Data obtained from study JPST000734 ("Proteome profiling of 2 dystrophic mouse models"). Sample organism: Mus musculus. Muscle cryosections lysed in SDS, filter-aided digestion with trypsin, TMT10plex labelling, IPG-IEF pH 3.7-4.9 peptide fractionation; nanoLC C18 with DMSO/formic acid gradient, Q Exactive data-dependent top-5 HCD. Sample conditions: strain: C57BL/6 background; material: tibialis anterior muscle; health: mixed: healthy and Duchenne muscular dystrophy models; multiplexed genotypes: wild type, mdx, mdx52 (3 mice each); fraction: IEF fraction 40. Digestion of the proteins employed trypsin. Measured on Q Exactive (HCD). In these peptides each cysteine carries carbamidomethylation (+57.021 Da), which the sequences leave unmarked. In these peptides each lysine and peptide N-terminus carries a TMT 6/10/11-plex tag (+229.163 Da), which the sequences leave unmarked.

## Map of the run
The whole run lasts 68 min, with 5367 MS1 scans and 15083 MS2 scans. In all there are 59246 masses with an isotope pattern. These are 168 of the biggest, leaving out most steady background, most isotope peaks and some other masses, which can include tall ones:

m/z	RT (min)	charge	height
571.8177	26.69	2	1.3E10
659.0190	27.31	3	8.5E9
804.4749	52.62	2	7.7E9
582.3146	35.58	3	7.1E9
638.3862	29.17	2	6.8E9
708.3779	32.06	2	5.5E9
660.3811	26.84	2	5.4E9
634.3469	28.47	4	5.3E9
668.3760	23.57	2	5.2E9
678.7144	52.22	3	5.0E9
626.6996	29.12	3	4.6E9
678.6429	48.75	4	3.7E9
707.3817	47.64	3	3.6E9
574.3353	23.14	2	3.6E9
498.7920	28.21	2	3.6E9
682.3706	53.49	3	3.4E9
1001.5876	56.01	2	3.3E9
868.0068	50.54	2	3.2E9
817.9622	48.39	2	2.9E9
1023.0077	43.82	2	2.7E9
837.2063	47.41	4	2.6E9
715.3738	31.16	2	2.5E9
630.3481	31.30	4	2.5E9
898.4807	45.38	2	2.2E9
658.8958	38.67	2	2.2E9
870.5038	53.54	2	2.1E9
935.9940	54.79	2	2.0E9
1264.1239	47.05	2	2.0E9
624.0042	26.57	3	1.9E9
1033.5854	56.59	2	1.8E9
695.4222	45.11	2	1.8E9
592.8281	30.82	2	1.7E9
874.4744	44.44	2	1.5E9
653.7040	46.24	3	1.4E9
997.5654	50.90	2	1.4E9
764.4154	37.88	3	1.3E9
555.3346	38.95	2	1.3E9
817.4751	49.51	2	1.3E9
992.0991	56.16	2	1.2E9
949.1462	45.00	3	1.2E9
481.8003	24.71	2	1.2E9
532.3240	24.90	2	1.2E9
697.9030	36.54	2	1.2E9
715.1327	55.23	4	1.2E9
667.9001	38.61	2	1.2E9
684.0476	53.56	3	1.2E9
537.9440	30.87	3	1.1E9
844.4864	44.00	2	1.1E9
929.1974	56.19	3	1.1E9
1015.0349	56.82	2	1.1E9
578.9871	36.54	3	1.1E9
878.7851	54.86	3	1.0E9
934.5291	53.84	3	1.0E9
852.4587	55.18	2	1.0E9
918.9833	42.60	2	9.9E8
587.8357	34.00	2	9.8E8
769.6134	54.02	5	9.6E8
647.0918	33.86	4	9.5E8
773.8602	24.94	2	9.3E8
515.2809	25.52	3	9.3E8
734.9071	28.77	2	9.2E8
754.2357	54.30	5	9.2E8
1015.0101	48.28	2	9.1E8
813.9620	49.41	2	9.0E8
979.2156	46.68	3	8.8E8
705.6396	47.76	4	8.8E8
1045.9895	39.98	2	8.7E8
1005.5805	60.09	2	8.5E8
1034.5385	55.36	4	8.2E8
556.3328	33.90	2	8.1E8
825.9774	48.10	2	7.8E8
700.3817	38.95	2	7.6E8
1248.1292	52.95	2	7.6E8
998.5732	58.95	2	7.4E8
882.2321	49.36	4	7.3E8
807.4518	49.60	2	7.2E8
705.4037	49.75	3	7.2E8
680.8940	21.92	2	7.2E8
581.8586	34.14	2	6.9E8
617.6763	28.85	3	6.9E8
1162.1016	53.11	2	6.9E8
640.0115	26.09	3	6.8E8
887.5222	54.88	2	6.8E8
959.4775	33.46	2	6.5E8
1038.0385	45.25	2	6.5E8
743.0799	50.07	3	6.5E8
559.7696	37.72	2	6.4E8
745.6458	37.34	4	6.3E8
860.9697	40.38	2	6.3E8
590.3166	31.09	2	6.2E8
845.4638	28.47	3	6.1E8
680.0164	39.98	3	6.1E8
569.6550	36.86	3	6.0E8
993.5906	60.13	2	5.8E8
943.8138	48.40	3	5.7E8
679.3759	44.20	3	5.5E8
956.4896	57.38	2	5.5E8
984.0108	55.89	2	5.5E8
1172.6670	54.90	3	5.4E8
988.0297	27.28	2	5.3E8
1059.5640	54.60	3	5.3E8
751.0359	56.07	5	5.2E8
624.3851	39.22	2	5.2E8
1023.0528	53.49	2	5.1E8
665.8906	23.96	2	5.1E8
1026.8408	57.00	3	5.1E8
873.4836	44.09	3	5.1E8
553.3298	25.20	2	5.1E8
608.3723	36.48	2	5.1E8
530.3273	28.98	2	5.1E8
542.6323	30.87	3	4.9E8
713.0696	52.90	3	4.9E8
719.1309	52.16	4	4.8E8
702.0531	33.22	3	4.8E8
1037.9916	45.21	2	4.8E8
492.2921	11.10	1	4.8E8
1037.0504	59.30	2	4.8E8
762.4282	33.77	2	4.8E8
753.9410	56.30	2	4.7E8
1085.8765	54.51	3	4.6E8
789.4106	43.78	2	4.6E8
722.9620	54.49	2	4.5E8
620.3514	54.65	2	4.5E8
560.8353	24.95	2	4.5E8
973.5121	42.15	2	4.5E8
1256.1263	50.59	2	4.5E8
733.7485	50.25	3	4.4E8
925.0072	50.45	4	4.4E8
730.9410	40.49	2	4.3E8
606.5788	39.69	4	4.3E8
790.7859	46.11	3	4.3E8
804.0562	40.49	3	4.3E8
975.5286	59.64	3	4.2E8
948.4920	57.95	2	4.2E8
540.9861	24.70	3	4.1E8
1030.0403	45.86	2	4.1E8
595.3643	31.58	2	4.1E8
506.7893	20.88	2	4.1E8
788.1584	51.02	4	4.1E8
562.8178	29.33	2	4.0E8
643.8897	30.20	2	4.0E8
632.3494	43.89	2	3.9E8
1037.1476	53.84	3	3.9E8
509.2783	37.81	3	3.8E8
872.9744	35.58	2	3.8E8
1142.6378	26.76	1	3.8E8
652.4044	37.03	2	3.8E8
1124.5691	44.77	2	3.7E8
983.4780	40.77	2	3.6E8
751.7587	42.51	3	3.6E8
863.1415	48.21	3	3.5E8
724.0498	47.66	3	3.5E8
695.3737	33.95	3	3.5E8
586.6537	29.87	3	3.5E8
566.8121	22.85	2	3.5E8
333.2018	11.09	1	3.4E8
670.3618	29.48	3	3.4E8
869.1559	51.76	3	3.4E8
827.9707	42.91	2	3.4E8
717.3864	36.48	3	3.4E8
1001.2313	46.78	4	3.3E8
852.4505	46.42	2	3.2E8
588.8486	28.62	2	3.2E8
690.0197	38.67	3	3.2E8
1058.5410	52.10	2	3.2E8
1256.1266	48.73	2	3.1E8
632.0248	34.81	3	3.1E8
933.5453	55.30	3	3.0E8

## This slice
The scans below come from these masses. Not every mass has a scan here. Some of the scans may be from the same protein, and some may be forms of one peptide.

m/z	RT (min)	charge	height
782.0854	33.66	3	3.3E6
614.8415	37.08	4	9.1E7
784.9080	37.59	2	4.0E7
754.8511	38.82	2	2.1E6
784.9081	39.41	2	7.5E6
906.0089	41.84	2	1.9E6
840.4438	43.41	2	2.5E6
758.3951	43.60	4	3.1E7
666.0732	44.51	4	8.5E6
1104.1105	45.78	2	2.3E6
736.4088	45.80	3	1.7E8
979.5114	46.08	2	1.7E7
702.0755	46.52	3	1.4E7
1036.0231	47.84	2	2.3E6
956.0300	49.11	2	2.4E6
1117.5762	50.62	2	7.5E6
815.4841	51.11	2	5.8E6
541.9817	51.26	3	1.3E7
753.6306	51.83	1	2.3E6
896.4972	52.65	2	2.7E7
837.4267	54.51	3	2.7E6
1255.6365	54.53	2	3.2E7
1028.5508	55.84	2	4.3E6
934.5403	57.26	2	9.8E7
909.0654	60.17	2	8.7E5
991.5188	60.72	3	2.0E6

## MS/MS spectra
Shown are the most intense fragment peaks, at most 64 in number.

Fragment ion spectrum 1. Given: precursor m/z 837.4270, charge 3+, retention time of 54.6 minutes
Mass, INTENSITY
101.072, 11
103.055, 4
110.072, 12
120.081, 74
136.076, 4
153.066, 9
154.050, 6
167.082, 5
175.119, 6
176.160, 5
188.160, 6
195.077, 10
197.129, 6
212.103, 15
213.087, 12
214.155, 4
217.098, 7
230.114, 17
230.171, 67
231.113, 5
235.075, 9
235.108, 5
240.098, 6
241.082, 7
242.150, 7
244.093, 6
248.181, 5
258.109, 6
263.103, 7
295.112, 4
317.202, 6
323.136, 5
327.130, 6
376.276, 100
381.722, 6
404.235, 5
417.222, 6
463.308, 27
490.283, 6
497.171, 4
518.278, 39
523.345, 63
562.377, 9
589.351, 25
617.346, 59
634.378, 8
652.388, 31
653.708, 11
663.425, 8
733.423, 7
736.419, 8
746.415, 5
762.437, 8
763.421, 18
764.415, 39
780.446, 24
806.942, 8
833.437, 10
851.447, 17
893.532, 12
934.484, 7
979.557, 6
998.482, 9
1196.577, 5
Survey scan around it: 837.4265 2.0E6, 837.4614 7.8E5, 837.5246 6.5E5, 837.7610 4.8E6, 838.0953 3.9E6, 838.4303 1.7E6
Candidate peptides: {"SSNVFSM[Oxidation]FDQTQIQEFK": "confident"}
Protein: Myosin regulatory light chain 11 (Myl11, P97457)
Peak annotations:
101.072	immonium Q
120.081	immonium F
212.103	internal QT-H2O
214.155	internal QI-CO
217.098	internal FS-H2O
230.114	internal QT
230.171	cleaved tag
235.075	internal SM[Oxidation]
235.108	internal FS
240.098	internal QE-H2O
242.150	internal QI
244.093	internal DQ
258.109	internal QE
263.103	internal FD
295.112	internal M[Oxidation]F
317.202	b1
376.276	y1
381.722	y4-H2O++
404.235	b2
490.283	a3
497.171	internal SM[Oxidation]FD
518.278	b3
523.345	y2
589.351	a4
617.346	b4
634.378	y3-H2O
652.388	y3
736.419	a5
762.437	y4-H2O
763.421	y4-NH3
764.415	b5
780.446	y4
833.437	b6-H2O
851.447	b6
893.532	y5
934.484	b7-CH4SO
998.482	b7
1196.577	b9-CH4SO

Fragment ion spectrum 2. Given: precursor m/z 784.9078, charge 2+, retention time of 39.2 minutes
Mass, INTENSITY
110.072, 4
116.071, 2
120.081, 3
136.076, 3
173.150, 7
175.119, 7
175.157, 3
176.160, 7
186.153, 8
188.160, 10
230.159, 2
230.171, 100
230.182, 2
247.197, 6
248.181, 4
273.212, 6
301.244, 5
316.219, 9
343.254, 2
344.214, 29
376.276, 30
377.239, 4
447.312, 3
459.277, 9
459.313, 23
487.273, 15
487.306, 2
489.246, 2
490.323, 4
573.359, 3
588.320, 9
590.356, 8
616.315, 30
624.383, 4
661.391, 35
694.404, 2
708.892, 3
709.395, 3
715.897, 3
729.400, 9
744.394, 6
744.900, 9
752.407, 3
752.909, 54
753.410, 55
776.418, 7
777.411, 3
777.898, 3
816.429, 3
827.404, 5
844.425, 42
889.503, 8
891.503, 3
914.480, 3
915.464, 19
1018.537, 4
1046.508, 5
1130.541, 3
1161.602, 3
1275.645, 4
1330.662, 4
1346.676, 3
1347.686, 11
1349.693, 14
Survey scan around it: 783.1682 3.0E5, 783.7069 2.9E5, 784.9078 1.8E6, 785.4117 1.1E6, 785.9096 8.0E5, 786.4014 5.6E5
Candidate peptides: {"NE[Methyl]ELDAMM[Oxidation]K": "probable", "NE[Methyl]ELDAM[Oxidation]MK": "unlikely"}
The fragments leave the site open.
Protein: Myosin regulatory light chain 11 (Myl11, P97457)
Peak annotations, assuming the first:
230.171	cleaved tag
316.219	a1
344.214	b1
376.276	y1
459.277	a2
459.313	y2-CH4SO
487.273	b2
588.320	a3
590.356	y3-CH4SO
616.315	b3
661.391	y4-CH4SO
729.400	b4
752.909	p-CH4SO++
753.410	p-CH4SO++ M+1
776.418	y5-CH4SO
816.429	a5
827.404	b5-NH3
844.425	b5
889.503	y6-CH4SO
915.464	b6
1046.508	b7
1161.602	y8-CH4SO

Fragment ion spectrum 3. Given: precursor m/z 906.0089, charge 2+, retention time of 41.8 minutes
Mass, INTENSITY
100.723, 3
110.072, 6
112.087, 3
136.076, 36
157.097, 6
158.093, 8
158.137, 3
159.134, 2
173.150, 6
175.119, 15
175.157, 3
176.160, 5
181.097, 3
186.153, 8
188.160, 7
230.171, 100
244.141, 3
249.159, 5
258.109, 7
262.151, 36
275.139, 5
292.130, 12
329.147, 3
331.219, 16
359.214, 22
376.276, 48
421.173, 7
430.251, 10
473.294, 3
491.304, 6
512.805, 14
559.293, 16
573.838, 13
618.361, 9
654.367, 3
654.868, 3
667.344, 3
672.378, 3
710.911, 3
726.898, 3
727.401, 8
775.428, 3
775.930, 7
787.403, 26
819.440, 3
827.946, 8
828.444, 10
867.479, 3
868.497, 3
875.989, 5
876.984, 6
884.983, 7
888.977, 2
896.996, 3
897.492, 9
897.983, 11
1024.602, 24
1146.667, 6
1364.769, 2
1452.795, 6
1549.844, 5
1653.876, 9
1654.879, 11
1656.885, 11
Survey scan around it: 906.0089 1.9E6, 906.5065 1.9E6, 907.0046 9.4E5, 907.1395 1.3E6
Candidate peptides: {"EAELDKYLESR": "probable"}
Protein: Protein phosphatase 1A (Ppm1a, P49443)
Peak annotations:
112.087	immonium R-NH3
136.076	immonium Y
158.093	y1-NH3
175.119	y1
230.171	cleaved tag
244.141	y2-H2O
262.151	y2
331.219	a1
359.214	b1
430.251	b2
473.294	internal DK
512.805	y6++
559.293	b3
654.367	b7++
654.868	b7++ M+1
667.344	y5
672.378	b4
710.911	b8++
726.898	y10++
775.428	b9++
787.403	b5
896.996	p-H2O++
897.492	p-NH3++
1024.602	y6
1452.795	y10
1549.844	b9

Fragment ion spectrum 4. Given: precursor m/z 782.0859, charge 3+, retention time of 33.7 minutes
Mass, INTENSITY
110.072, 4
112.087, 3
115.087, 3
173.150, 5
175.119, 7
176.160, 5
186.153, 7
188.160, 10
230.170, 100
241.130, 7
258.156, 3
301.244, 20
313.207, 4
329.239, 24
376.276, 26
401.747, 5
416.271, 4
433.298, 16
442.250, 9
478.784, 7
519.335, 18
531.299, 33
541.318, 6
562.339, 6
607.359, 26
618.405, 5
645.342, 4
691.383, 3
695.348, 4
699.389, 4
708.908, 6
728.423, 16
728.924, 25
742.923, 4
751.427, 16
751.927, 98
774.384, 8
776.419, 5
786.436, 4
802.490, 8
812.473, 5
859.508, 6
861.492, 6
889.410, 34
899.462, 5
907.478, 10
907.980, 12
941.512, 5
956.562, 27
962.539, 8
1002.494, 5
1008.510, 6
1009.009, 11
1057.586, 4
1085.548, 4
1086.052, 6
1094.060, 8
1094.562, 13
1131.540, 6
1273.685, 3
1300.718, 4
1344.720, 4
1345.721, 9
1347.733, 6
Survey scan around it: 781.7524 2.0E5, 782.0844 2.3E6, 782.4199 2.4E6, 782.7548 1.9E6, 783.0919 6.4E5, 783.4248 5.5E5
Candidate peptides: {"VSDNEDLETRPGPSVE[Methyl]K": "probable"}
Protein: Cardiomyopathy-associated protein 5 (Cmya5, Q70KF4)
Peak annotations:
112.087	immonium R-NH3
230.170	cleaved tag
301.244	a1
329.239	b1
376.276	y1
401.747	y5++
416.271	b2
478.784	y7++
519.335	y2
531.299	b3
607.359	y9++
618.405	y3
645.342	b4
728.423	y11++
728.924	y11++ M+1
774.384	b5
802.490	y5
859.508	y6
889.410	b6
907.478	y14++
907.980	y14++ M+1
956.562	y7
1002.494	b7
1008.510	y16++
1009.009	y16++ M+1
1131.540	b8

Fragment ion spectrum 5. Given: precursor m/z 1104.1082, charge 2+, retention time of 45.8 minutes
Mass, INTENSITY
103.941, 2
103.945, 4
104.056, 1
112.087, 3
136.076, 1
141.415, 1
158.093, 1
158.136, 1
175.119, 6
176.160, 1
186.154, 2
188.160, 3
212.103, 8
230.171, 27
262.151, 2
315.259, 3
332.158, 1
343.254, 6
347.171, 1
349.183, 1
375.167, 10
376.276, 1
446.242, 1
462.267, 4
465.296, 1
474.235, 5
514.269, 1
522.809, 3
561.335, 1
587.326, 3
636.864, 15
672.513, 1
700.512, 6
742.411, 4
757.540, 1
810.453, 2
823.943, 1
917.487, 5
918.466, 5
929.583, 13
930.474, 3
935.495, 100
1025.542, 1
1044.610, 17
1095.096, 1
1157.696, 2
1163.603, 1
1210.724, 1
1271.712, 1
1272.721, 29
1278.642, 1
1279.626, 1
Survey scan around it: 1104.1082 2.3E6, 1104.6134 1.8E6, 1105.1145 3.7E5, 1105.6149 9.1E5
Candidate peptides: {"LKGGDDLDPNYVLSSR": "confident"}
Protein: Creatine kinase M-type (Ckm, P07310)
Peak annotations:
112.087	immonium R-NH3
136.076	immonium Y
158.093	y1-NH3
175.119	y1
212.103	internal PN
230.171	cleaved tag
262.151	y2
315.259	a1
332.158	y3-NH3
343.254	b1
349.183	y3
375.167	internal PNY
462.267	y4
474.235	internal PNYV
561.335	y5
636.864	b8++
672.513	a2
700.512	b2
742.411	b10++
757.540	b3
823.943	b11++
917.487	y8-H2O
918.466	y8-NH3
929.583	b5
935.495	y8
1044.610	b6
1095.096	p-H2O++
1157.696	b7
1163.603	y10
1272.721	b8
1278.642	y11

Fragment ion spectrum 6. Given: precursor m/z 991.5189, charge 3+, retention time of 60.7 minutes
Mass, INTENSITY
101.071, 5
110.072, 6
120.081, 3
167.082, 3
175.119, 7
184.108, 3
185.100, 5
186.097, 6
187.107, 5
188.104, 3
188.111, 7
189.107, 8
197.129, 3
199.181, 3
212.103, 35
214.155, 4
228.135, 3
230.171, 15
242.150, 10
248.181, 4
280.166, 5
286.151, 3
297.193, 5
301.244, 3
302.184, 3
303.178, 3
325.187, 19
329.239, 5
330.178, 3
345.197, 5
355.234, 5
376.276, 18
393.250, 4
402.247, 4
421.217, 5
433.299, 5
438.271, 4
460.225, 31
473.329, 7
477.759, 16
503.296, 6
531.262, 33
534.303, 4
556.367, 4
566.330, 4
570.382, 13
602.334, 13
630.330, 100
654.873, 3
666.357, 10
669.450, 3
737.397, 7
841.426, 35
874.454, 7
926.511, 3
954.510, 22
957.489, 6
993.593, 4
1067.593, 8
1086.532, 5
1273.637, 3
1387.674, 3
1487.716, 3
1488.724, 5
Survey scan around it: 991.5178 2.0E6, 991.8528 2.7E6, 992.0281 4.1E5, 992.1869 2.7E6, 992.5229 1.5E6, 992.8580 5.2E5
Candidate peptides: {"DDAVPNLIQLITNSVEM[Oxidation]HAYTVQR": "confident"}
Protein: AP-1 complex subunit gamma-1 (Ap1g1, P22892)
Peak annotations:
101.071	immonium Q
110.072	immonium H
175.119	y1
184.108	internal PN-CO
187.107	internal SV
197.129	internal VP
212.103	internal PN
214.155	internal IQ-CO
228.135	internal NL
230.171	cleaved tag
242.150	internal IQ
286.151	y2-NH3
303.178	y2
325.187	internal PNL
345.197	b1
355.234	internal LIQ
402.247	y3
438.271	internal PNLI
460.225	b2
503.296	y4
531.262	b3
566.330	internal PNLIQ
602.334	a4
630.330	b4
666.357	y5
737.397	y6
841.426	b6
874.454	y7
926.511	a7
954.510	b7
957.489	y8-CH4SO
1067.593	b8
1086.532	y9-CH4SO
1487.716	y13-CH4SO
1488.724	y13-CH4SO M+1

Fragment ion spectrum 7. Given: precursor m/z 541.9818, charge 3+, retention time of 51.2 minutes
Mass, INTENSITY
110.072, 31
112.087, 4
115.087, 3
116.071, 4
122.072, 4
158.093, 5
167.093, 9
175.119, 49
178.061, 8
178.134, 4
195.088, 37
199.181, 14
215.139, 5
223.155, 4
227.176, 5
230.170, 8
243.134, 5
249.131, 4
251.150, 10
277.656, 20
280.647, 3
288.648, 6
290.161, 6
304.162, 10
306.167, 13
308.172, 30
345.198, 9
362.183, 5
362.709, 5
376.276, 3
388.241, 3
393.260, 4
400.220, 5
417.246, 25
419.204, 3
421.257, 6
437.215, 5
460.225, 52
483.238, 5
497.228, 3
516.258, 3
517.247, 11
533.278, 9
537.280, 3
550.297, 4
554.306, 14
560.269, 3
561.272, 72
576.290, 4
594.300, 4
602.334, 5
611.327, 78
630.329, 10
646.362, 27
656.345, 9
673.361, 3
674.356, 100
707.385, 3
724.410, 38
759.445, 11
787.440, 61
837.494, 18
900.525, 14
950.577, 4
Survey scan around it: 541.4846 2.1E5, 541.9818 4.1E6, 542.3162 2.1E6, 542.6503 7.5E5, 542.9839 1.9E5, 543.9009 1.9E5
Candidate peptides: {"DDTLLLIGHLER": "confident"}
Protein: MKIAA0225 protein (Nup205, Q6ZQG1)
Peak annotations:
110.072	immonium H
112.087	immonium R-NH3
158.093	y1-NH3
167.093	internal GH-CO
175.119	y1
195.088	internal GH
199.181	internal LL-CO
215.139	internal TL
223.155	internal HL-CO
227.176	internal LL
230.170	cleaved tag
243.134	internal LE
251.150	internal HL
277.656	y4++
304.162	y2
306.167	y5++
308.172	internal IGH
345.198	b1
362.709	y6++
400.220	y3-NH3
417.246	y3
421.257	internal LIGH
437.215	internal GHLE
460.225	b2
533.278	a3
537.280	y4-NH3
554.306	y4
561.272	b3
594.300	y5-NH3
611.327	y5
646.362	a4
656.345	b4-H2O
674.356	b4
707.385	y6-NH3
724.410	y6
759.445	a5
787.440	b5
837.494	y7
900.525	b6
950.577	y8

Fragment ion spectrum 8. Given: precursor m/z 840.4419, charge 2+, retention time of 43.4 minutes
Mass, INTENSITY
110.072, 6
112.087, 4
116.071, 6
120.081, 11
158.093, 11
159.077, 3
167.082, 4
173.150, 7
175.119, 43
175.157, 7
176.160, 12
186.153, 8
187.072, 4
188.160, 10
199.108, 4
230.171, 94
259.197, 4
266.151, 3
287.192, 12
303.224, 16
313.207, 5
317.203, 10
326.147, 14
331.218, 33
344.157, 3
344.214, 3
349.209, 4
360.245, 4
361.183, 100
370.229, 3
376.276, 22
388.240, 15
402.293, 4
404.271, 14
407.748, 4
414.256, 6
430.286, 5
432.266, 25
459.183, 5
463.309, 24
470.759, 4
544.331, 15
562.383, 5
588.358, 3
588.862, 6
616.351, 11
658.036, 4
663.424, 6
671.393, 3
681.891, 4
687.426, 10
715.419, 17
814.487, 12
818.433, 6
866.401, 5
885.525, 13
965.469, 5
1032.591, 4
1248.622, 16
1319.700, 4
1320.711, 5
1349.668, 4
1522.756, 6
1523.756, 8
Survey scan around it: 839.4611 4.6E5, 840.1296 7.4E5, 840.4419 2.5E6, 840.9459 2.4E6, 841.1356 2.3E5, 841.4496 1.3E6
Candidate peptides: {"TTPSVVAFTADGER": "confident"}
Protein: Stress-70 protein, mitochondrial (Hspa9, P38647)
Peak annotations:
112.087	immonium R-NH3
120.081	immonium F
158.093	y1-NH3
159.077	internal AD-CO
175.119	y1
187.072	internal AD
199.108	internal TP
230.171	cleaved tag
303.224	a1
331.218	b1
344.157	y3-NH3
361.183	y3
404.271	a2
414.256	b2-H2O
432.266	b2
459.183	y4-NH3
588.358	a4
616.351	b4
687.426	a5
715.419	b5
814.487	b6
866.401	y8
885.525	b7
965.469	y9
1032.591	b8
1248.622	y12
1319.700	b11
1320.711	b11 M+1
1349.668	y13

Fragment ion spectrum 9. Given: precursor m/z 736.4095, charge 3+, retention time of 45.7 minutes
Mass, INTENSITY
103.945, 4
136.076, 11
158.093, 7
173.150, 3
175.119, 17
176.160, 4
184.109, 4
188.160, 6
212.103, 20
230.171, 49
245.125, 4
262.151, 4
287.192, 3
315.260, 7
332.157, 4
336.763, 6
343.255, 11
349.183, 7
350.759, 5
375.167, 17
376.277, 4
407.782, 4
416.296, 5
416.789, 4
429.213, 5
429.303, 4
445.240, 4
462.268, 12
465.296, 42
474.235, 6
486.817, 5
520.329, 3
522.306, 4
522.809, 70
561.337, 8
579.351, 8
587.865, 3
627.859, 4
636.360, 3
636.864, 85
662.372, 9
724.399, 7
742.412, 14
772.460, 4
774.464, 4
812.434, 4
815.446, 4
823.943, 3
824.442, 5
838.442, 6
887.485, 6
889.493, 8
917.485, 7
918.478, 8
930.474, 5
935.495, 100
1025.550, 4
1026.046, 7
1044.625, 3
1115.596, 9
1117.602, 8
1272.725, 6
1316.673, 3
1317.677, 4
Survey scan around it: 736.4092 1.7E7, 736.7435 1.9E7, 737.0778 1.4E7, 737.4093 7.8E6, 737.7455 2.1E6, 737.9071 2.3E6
The same neutral mass as scan 5, in a different charge state and at about the same time. Recurring here: that scan's b10++, b11++, y1, y2, y3, y4, y5 and y8.
Candidate peptides: {"LKGGDDLDPNYVLSSR": "confident"}
Protein: Creatine kinase M-type (Ckm, P07310)
Peak annotations:
136.076	immonium Y
158.093	y1-NH3
175.119	y1
184.109	internal PN-CO
212.103	internal PN
230.171	cleaved tag
245.125	y2-NH3
262.151	y2
315.260	a1
332.157	y3-NH3
343.255	b1
349.183	y3
350.759	b2++
375.167	internal PNY
407.782	b4++
445.240	y4-NH3
462.268	y4
465.296	b5++
474.235	internal PNYV
522.809	b6++
561.337	y5
579.351	b7++
627.859	b8-H2O++
636.864	b8++
724.399	y6
742.412	b10++
823.943	b11++
824.442	b11++ M+1
838.442	y7
917.485	y8-H2O
935.495	y8
1272.725	b8

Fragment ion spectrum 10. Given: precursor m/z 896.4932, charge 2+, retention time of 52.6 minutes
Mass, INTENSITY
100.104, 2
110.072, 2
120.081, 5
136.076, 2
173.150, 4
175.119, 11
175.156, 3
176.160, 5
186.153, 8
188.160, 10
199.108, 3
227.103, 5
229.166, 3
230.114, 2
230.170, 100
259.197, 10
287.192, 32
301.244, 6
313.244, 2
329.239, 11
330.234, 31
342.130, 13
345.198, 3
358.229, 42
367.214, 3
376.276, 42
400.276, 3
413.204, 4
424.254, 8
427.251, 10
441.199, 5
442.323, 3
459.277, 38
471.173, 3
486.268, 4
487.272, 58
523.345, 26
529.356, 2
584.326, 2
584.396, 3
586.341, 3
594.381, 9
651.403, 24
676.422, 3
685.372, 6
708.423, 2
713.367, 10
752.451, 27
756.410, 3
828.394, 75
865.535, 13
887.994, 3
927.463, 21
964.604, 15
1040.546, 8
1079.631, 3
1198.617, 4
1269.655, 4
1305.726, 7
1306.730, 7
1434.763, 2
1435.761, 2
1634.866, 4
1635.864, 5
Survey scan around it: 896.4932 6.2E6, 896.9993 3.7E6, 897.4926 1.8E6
Candidate peptides: no confident match

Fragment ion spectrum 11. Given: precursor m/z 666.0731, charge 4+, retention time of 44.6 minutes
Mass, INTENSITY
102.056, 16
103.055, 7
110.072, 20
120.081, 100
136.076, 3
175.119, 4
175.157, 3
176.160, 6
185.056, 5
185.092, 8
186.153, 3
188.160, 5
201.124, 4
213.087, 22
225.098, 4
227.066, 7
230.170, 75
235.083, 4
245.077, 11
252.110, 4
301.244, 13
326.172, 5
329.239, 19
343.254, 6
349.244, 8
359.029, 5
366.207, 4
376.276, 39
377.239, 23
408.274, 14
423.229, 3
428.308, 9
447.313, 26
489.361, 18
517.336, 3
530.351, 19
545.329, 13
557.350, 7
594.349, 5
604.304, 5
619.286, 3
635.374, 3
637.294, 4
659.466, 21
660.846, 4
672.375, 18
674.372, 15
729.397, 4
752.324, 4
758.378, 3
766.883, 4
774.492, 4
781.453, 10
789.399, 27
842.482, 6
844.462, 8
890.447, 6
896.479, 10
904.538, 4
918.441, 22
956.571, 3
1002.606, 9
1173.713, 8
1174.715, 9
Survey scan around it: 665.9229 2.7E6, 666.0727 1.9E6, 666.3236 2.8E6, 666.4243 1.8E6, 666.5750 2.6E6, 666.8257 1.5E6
Candidate peptides: {"FPAEDEFPDLSSHN[Deamidated]NHM[Oxidation]AK": "likely", "FPAEDEFPDLSSHNN[Deamidated]HM[Oxidation]AK": "unlikely"}
The fragments leave the site open.
Protein: Creatine kinase B-type (Ckb, Q04447)
Peak annotations, assuming the first:
102.056	immonium E
110.072	immonium H
120.081	immonium F
185.092	internal PD-CO
201.124	internal LS
213.087	internal PD
225.098	internal SH
227.066	internal ED-H2O
230.170	cleaved tag
245.077	internal ED
252.110	internal NH
326.172	internal PDL
349.244	a1
366.207	y4++
376.276	y1
377.239	b1
423.229	y5++
447.313	y2
517.336	a3
530.351	y3-CH4SO
545.329	b3
594.349	y3
637.294	internal PDLSSH
674.372	b4
781.453	y5-CH4SO
789.399	b5
890.447	a6
896.479	y6-CH4SO
918.441	b6

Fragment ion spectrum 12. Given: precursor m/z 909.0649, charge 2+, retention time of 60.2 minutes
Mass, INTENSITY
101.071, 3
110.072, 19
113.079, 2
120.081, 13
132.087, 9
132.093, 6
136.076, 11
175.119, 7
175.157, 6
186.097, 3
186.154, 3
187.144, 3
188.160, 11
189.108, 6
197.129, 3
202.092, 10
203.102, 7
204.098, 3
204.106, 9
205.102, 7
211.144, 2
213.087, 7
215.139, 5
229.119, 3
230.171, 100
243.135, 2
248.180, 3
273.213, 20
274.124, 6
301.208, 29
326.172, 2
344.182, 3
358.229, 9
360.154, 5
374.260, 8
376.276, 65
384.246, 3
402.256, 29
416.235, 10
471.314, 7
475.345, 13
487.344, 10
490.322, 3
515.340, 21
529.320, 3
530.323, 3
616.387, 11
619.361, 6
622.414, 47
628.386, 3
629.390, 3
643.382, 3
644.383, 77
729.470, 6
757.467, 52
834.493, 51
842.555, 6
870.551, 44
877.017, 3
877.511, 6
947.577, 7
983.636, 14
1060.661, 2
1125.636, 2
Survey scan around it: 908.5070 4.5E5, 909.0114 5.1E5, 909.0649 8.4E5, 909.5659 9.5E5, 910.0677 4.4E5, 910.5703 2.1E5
Candidate peptides: {"ATLEILIPDFVK": "confident"}
Protein: Microprocessor complex subunit DGCR8 (Dgcr8, Q9EQM6)
Peak annotations:
120.081	immonium F
187.144	internal TL-CO
197.129	internal TL-H2O
211.144	internal IP
213.087	internal PD
215.139	internal TL
230.171	cleaved tag
243.135	internal LE
273.213	a1
301.208	b1
326.172	internal IPD
344.182	internal TLE
360.154	internal PDF
374.260	a2
376.276	y1
384.246	b2-H2O
402.256	b2
475.345	y2
487.344	a3
515.340	b3
616.387	a4
622.414	y3
643.382	y9-NH3++
644.383	b4
729.470	a5
757.467	b5
834.493	y5
842.555	a6
870.551	b6
947.577	y6
983.636	b7
1060.661	y7

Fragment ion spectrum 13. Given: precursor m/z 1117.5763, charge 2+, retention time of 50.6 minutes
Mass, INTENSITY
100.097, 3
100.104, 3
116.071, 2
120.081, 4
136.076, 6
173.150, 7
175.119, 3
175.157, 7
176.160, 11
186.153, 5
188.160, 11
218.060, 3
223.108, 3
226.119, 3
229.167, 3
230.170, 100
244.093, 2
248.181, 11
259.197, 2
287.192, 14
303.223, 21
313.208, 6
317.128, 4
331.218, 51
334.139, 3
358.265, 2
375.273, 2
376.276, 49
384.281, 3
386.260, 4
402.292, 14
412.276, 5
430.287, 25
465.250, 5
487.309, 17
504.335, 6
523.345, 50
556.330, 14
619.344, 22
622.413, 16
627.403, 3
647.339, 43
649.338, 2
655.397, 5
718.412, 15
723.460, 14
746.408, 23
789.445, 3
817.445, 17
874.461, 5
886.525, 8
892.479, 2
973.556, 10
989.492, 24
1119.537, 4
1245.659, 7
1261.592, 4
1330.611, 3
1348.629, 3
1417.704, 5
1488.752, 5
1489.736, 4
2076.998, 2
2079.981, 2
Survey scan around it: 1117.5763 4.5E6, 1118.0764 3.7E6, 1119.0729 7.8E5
Candidate peptides: {"TVGCVAGDE[Methyl]ESYTVFK": "possible", "TVGCVAGDEE[Methyl]SYTVFK": "possible"}
The fragments leave the site open.
Protein: Creatine kinase M-type (Ckm, P07310)
Peak annotations, assuming the first:
120.081	immonium F
136.076	immonium Y
218.060	internal GC
230.170	cleaved tag
244.093	internal AGD
303.223	a1
317.128	internal VGC
331.218	b1
358.265	y1-H2O
376.276	y1
402.292	a2
412.276	b2-H2O
430.287	b2
487.309	b3
523.345	y2
619.344	a4
622.413	y3
647.339	b4
718.412	a5
723.460	y4
746.408	b5
789.445	a6
817.445	b6
874.461	b7
886.525	y5
973.556	y6
989.492	b8
1245.659	y8
1261.592	b10
1330.611	b11-H2O
1348.629	b11
1417.704	y10
1488.752	y11

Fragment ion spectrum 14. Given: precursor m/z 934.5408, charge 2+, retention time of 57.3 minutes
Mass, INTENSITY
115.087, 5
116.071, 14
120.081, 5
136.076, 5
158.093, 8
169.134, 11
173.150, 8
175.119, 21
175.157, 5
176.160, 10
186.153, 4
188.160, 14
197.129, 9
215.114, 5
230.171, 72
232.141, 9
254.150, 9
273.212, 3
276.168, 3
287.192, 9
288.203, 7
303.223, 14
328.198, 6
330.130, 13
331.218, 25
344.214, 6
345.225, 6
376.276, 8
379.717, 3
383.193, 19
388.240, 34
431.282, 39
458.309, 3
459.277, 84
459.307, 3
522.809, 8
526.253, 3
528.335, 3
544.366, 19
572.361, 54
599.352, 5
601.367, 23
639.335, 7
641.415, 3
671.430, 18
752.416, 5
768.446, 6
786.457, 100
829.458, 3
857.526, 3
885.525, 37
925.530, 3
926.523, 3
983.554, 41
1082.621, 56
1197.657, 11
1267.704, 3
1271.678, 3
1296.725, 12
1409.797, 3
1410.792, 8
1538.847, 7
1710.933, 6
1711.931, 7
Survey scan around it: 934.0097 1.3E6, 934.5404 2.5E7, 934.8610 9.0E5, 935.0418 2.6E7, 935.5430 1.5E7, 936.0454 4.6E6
Candidate peptides: {"TGAIVDVPVGEE[Methyl]LLGR": "probable"}
Protein: ATP synthase F(1) complex subunit alpha, mitochondrial (Atp5f1a, Q03265)
Peak annotations:
158.093	y1-NH3
169.134	internal VP-CO
175.119	y1
197.129	internal VP
215.114	y2-NH3
230.171	cleaved tag
232.141	y2
254.150	internal PVG
303.223	a1
328.198	y3-NH3
330.130	internal GEE[Methyl]
331.218	b1
345.225	y3
383.193	internal PVGE
388.240	b2
431.282	a3
458.309	y4
459.277	b3
526.253	internal PVGEE[Methyl]
544.366	a4
572.361	b4
601.367	y5
639.335	internal PVGEE[Methyl]L
671.430	b5
768.446	b6-H2O
786.457	b6
857.526	a7
885.525	b7
925.530	p-H2O++
983.554	y9
1082.621	y10
1197.657	y11
1267.704	b11
1296.725	y12
1409.797	y13

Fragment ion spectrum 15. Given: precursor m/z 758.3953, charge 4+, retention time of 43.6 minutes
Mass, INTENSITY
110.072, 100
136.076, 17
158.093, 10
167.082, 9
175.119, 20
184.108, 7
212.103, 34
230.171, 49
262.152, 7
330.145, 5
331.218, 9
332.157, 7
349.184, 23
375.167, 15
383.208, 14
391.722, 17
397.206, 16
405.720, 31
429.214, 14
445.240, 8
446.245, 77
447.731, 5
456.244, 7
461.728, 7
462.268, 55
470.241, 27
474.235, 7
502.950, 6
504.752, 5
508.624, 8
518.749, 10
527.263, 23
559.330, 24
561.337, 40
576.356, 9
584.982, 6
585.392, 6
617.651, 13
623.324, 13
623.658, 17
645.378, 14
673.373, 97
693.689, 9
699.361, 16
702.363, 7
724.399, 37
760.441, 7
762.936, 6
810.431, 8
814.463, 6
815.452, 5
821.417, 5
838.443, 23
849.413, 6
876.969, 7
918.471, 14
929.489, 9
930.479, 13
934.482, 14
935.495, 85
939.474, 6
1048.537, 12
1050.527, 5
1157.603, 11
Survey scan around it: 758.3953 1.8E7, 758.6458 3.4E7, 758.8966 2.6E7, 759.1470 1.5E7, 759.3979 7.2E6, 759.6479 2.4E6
Relative to scan 9, this peptide measures about 823.35 Da heavier. Recurring here: that scan's y1, y2, y3, y4, y5, y6, y7 and y8. Moved by the same mass, divided by the ion's charge: scan 9's b5++ to 876.969 (b12++ here), b6++ to 934.482 (b13++ here), b8++ to 1048.537 (b15++ here).
Candidate peptides: {"TDLNHENLKGGDDLDPNYVLSSR": "confident"}
Protein: Creatine kinase M-type (Ckm, P07310)
Peak annotations:
110.072	immonium H
136.076	immonium Y
158.093	y1-NH3
175.119	y1
184.108	internal PN-CO
212.103	internal PN
230.171	cleaved tag
262.152	y2
331.218	b1
332.157	y3-NH3
349.184	y3
375.167	internal PNY
397.206	b5-NH3++
405.720	b5++
445.240	y4-NH3
446.245	b2
461.728	b6-NH3++
462.268	y4
470.241	b6++
474.235	internal PNYV
508.624	b9+++
518.749	b7-NH3++
527.263	b7++
559.330	b3
561.337	y5
584.982	b12+++
585.392	internal NLK
623.324	b13+++
623.658	b13+++ M+1
645.378	a4
673.373	b4
699.361	b15+++
724.399	y6
810.431	b5
821.417	y7-NH3
838.443	y7
876.969	b12++
918.471	y8-NH3
934.482	b13++
935.495	y8
939.474	b6
1048.537	b15++
1050.527	y9

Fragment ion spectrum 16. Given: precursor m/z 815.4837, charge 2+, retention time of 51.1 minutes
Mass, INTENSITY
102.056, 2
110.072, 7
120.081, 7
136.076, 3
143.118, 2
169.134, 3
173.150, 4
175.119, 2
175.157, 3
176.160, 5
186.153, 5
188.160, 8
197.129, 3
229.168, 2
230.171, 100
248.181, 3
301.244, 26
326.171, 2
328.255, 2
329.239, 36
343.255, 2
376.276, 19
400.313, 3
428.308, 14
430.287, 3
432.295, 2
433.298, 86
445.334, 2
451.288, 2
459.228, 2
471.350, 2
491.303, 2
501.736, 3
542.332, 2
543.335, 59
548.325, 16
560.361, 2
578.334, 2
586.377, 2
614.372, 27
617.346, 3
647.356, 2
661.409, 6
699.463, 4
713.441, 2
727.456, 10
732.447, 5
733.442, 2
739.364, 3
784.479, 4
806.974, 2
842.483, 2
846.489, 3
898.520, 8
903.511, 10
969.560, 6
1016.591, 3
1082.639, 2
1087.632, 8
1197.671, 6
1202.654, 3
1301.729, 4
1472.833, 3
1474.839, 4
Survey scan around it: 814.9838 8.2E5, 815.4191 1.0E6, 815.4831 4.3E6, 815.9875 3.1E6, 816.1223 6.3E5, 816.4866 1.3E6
Candidate peptides: {"VVDALGNAIDGK": "confident"}
Protein: ATP synthase F(1) complex subunit alpha, mitochondrial (Atp5f1a, Q03265)
Peak annotations:
230.171	cleaved tag
301.244	a1
329.239	b1
376.276	y1
400.313	a2
428.308	b2
433.298	y2
543.335	b3
548.325	y3
586.377	a4
614.372	b4
661.409	y4
699.463	a5
727.456	b5
732.447	y5
784.479	b6
806.974	p-NH3++
846.489	y6
898.520	b7
903.511	y7
969.560	b8
1016.591	y8
1082.639	b9
1087.632	y9
1197.671	b10
1202.654	y10
1301.729	y11

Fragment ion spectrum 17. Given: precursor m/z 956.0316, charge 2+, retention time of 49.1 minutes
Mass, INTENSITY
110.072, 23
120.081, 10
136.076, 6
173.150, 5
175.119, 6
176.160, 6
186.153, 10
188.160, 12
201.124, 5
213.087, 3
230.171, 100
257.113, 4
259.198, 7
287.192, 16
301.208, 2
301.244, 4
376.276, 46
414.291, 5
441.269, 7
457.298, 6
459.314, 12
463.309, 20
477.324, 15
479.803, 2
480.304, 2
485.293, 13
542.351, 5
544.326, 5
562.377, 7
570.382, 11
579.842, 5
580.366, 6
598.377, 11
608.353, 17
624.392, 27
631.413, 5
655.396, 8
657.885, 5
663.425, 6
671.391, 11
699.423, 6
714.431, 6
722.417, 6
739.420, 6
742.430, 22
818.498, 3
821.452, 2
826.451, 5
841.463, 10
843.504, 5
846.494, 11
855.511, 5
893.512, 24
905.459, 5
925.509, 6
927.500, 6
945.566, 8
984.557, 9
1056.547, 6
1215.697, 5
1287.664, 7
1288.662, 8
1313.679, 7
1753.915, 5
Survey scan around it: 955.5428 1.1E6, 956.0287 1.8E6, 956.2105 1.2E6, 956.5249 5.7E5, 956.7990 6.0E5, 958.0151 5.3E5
Candidate peptides: {"GPTLGSIETSDFTK": "confident"}
Protein: Ubiquitin-conjugating enzyme E2 J2 (Ube2j2, Q6P073)
Peak annotations:
120.081	immonium F
230.171	cleaved tag
259.198	a1
287.192	b1
376.276	y1
457.298	a3
459.314	y2-H2O
477.324	y2
485.293	b3
570.382	a4
580.366	b4-H2O
598.377	b4
624.392	y3
655.396	b5
714.431	a6
739.420	y4
742.430	b6
826.451	y5
855.511	b7
927.500	y6
984.557	b8
1056.547	y7
1287.664	b11
1288.662	b11 M+1
1313.679	y10

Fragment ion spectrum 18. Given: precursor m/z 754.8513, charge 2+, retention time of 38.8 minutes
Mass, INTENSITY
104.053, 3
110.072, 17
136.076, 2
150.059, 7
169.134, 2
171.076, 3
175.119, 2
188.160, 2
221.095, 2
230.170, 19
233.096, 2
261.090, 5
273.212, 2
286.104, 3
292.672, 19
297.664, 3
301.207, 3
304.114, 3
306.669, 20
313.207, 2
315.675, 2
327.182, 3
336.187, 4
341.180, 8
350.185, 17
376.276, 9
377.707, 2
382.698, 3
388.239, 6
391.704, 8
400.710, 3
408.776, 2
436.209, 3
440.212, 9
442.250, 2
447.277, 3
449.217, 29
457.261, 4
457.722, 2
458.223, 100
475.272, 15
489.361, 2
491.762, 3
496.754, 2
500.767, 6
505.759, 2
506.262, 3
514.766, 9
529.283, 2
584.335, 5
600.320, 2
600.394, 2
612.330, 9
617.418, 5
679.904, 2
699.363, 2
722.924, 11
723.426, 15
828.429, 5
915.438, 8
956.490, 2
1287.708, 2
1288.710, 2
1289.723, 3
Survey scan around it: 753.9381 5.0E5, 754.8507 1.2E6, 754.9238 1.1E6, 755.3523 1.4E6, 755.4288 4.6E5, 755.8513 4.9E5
Candidate peptides: {"ASSHSTDLMEAM": "confident"}
Protein: Isoform M1 of Pyruvate kinase PKM (Pkm, P52480-2)
Peak annotations:
104.053	immonium M
110.072	immonium H
150.059	y1
221.095	y2
230.170	cleaved tag
233.096	internal ME-CO
261.090	internal ME
273.212	a1
286.104	internal STD-H2O
301.207	b1
304.114	internal STD
388.239	b2
391.704	b6-H2O++
400.710	b6++
447.277	a3
449.217	b7-H2O++
457.261	b3-H2O
458.223	b7++
475.272	b3
505.759	b8-H2O++
514.766	b8++
584.335	a4
612.330	b4
699.363	b5
915.438	b7

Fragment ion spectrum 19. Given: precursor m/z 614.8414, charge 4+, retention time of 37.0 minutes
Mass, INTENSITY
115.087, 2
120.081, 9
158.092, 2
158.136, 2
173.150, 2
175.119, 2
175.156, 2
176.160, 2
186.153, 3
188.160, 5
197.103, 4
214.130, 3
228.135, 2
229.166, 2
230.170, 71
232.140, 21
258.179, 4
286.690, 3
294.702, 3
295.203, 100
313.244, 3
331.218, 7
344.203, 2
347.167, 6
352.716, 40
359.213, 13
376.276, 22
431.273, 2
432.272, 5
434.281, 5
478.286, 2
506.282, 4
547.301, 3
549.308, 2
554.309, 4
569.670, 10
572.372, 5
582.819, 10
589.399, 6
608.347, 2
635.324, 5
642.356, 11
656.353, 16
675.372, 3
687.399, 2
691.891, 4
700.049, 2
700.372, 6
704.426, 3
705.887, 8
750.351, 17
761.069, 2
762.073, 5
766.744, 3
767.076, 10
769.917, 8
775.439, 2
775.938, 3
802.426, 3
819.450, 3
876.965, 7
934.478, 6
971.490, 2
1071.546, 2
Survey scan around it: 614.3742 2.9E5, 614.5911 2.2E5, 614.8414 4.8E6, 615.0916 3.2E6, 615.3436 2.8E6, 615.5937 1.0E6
Candidate peptides: {"EFEDKGFVQVDDGRK": "confident"}
Protein: Arginine--tRNA ligase, cytoplasmic (Rars1, Q9D0I9)
Peak annotations:
120.081	immonium F
214.130	internal GR
228.135	internal VQ
230.170	cleaved tag
258.179	y2-NH3++
286.690	y3-NH3++
295.203	y3++
331.218	a1
344.203	y4-NH3++
352.716	y4++
359.213	b1
376.276	y1
478.286	a2
506.282	b2
554.309	b5++
569.670	y11+++
572.372	y3-NH3
582.819	b6++
589.399	y3
635.324	b3
656.353	b7++
675.372	y10++
687.399	y4-NH3
700.049	y14+++
704.426	y4
705.887	b8++
750.351	b4
769.917	b9++
802.426	y5-NH3
819.450	y5
876.965	b11++
934.478	b12++

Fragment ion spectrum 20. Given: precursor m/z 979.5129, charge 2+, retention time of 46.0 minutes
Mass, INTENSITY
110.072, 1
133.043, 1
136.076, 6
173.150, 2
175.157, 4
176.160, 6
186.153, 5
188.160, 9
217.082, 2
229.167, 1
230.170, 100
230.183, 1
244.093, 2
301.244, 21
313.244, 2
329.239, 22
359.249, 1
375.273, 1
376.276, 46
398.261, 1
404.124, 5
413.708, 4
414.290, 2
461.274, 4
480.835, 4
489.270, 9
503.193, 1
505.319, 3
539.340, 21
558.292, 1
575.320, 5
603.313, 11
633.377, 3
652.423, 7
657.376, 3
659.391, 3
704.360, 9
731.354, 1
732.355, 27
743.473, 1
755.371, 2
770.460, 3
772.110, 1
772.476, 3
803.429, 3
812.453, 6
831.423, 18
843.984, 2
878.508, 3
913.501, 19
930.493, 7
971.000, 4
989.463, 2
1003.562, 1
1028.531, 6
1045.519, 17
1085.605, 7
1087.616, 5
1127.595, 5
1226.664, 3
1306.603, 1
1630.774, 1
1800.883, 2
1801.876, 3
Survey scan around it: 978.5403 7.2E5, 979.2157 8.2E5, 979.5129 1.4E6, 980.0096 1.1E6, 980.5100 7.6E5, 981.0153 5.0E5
Candidate peptides: {"VCNEVVDTCLYK": "confident"}
Protein: Protein phosphatase 1A (Ppm1a, P49443)
Peak annotations:
133.043	immonium C(cam)
136.076	immonium Y
217.082	internal DT
230.170	cleaved tag
244.093	internal NE
301.244	a1
329.239	b1
359.249	y1-NH3
376.276	y1
404.124	internal CNE
461.274	a2
489.270	b2
503.193	internal CNEV
539.340	y2
575.320	a3
603.313	b3
652.423	y3
704.360	a4
732.355	b4
803.429	a5
812.453	y4
831.423	b5
913.501	y5
930.493	b6
971.000	p-NH3++
1028.531	y6
1045.519	b7
1127.595	y7
1226.664	y8
1306.603	b9

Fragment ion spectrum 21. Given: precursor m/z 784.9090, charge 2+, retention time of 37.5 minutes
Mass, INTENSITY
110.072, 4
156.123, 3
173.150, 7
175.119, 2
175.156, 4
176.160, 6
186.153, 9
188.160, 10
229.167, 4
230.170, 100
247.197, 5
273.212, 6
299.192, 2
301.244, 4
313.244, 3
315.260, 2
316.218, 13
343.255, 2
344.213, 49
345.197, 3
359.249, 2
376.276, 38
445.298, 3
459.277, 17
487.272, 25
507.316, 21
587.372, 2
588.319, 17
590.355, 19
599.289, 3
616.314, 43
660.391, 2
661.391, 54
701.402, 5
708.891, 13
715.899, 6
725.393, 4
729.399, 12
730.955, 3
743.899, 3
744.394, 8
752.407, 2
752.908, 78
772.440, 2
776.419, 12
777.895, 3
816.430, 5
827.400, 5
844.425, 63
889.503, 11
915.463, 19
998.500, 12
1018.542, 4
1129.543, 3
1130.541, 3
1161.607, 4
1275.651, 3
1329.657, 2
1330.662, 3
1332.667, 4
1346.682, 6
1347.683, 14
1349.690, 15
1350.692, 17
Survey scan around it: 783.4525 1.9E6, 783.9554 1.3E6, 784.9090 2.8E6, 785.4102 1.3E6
The same precursor as scan 2, but 2 min earlier. A modification may sit on another residue here, which would move the fragments between the two sites. The peaks in common include scan 2's b1, b2, b3, b4, b5, b6 and y1.
Candidate peptides: {"NE[Methyl]ELDAM[Oxidation]MK": "probable"}
Protein: Myosin regulatory light chain 11 (Myl11, P97457)
Peak annotations:
230.170	cleaved tag
316.218	a1
344.213	b1
359.249	y1-NH3
376.276	y1
459.277	a2
487.272	b2
507.316	y2
588.319	a3
590.355	y3-CH4SO
599.289	b3-NH3
616.314	b3
661.391	y4-CH4SO
701.402	a4
725.393	y4
729.399	b4
752.908	p-CH4SO++
776.419	y5-CH4SO
816.430	a5
827.400	b5-NH3
844.425	b5
889.503	y6-CH4SO
915.463	b6
998.500	b7-CH4SO
1018.542	y7-CH4SO
1129.543	b8-CH4SO
1130.541	b8-CH4SO M+1
1161.607	y8-CH4SO

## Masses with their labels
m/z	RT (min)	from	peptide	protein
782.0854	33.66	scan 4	VSDNEDLETRPGPSVE[Methyl]K	Cmya5
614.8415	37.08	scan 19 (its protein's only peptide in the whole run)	EFEDKGFVQVDDGRK	Rars1 (rests on one peptide)
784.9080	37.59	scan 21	NE[Methyl]ELDAM[Oxidation]MK	Myl11
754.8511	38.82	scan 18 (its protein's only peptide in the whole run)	ASSHSTDLMEAM	Pkm (rests on one peptide)
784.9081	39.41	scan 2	NE[Methyl]ELDAMM[Oxidation]K (site uncertain)	Myl11
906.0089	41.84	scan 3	EAELDKYLESR	Ppm1a
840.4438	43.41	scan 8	TTPSVVAFTADGER	Hspa9
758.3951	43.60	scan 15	TDLNHENLKGGDDLDPNYVLSSR	Ckm
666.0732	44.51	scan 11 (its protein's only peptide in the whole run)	FPAEDEFPDLSSHN[Deamidated]NHM[Oxidation]AK (site uncertain)	Ckb (rests on one peptide)
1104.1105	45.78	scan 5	LKGGDDLDPNYVLSSR	Ckm
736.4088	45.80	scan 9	LKGGDDLDPNYVLSSR	Ckm
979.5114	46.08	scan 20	VCNEVVDTCLYK	Ppm1a
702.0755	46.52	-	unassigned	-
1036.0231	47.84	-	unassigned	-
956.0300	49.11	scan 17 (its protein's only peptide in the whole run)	GPTLGSIETSDFTK	Ube2j2 (rests on one peptide)
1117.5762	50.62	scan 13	TVGCVAGDE[Methyl]ESYTVFK (site uncertain)	Ckm
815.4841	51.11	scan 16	VVDALGNAIDGK	Atp5f1a
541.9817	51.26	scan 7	DDTLLLIGHLER	Nup205
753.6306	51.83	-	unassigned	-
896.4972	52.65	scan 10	unassigned	-
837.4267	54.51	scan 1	SSNVFSM[Oxidation]FDQTQIQEFK	Myl11
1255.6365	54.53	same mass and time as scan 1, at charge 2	SSNVFSM[Oxidation]FDQTQIQEFK	Myl11
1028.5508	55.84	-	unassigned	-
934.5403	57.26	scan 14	TGAIVDVPVGEE[Methyl]LLGR	Atp5f1a
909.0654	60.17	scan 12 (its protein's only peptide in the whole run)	ATLEILIPDFVK	Dgcr8 (rests on one peptide)
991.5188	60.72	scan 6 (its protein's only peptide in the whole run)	DDAVPNLIQLITNSVEM[Oxidation]HAYTVQR	Ap1g1 (rests on one peptide)

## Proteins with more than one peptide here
- Scans 1, 2 and 21: 2 peptides of Myosin regulatory light chain 11 (Myl11, P97457). These scans cover residues 15-31 and 64-72 of its 169 residues.
- Scans 3 and 20: 2 peptides of Protein phosphatase 1A (Ppm1a, P49443). These scans cover residues 267-278 and 305-315 of its 382 residues.
- Scans 5, 9, 13 and 15: 3 peptides of Creatine kinase M-type (Ckm, P07310). These scans cover residues 71-86 and 108-130 of its 381 residues.
- Scans 14 and 16: 2 peptides of ATP synthase F(1) complex subunit alpha, mitochondrial (Atp5f1a, Q03265). These scans cover residues 134-161 of its 553 residues.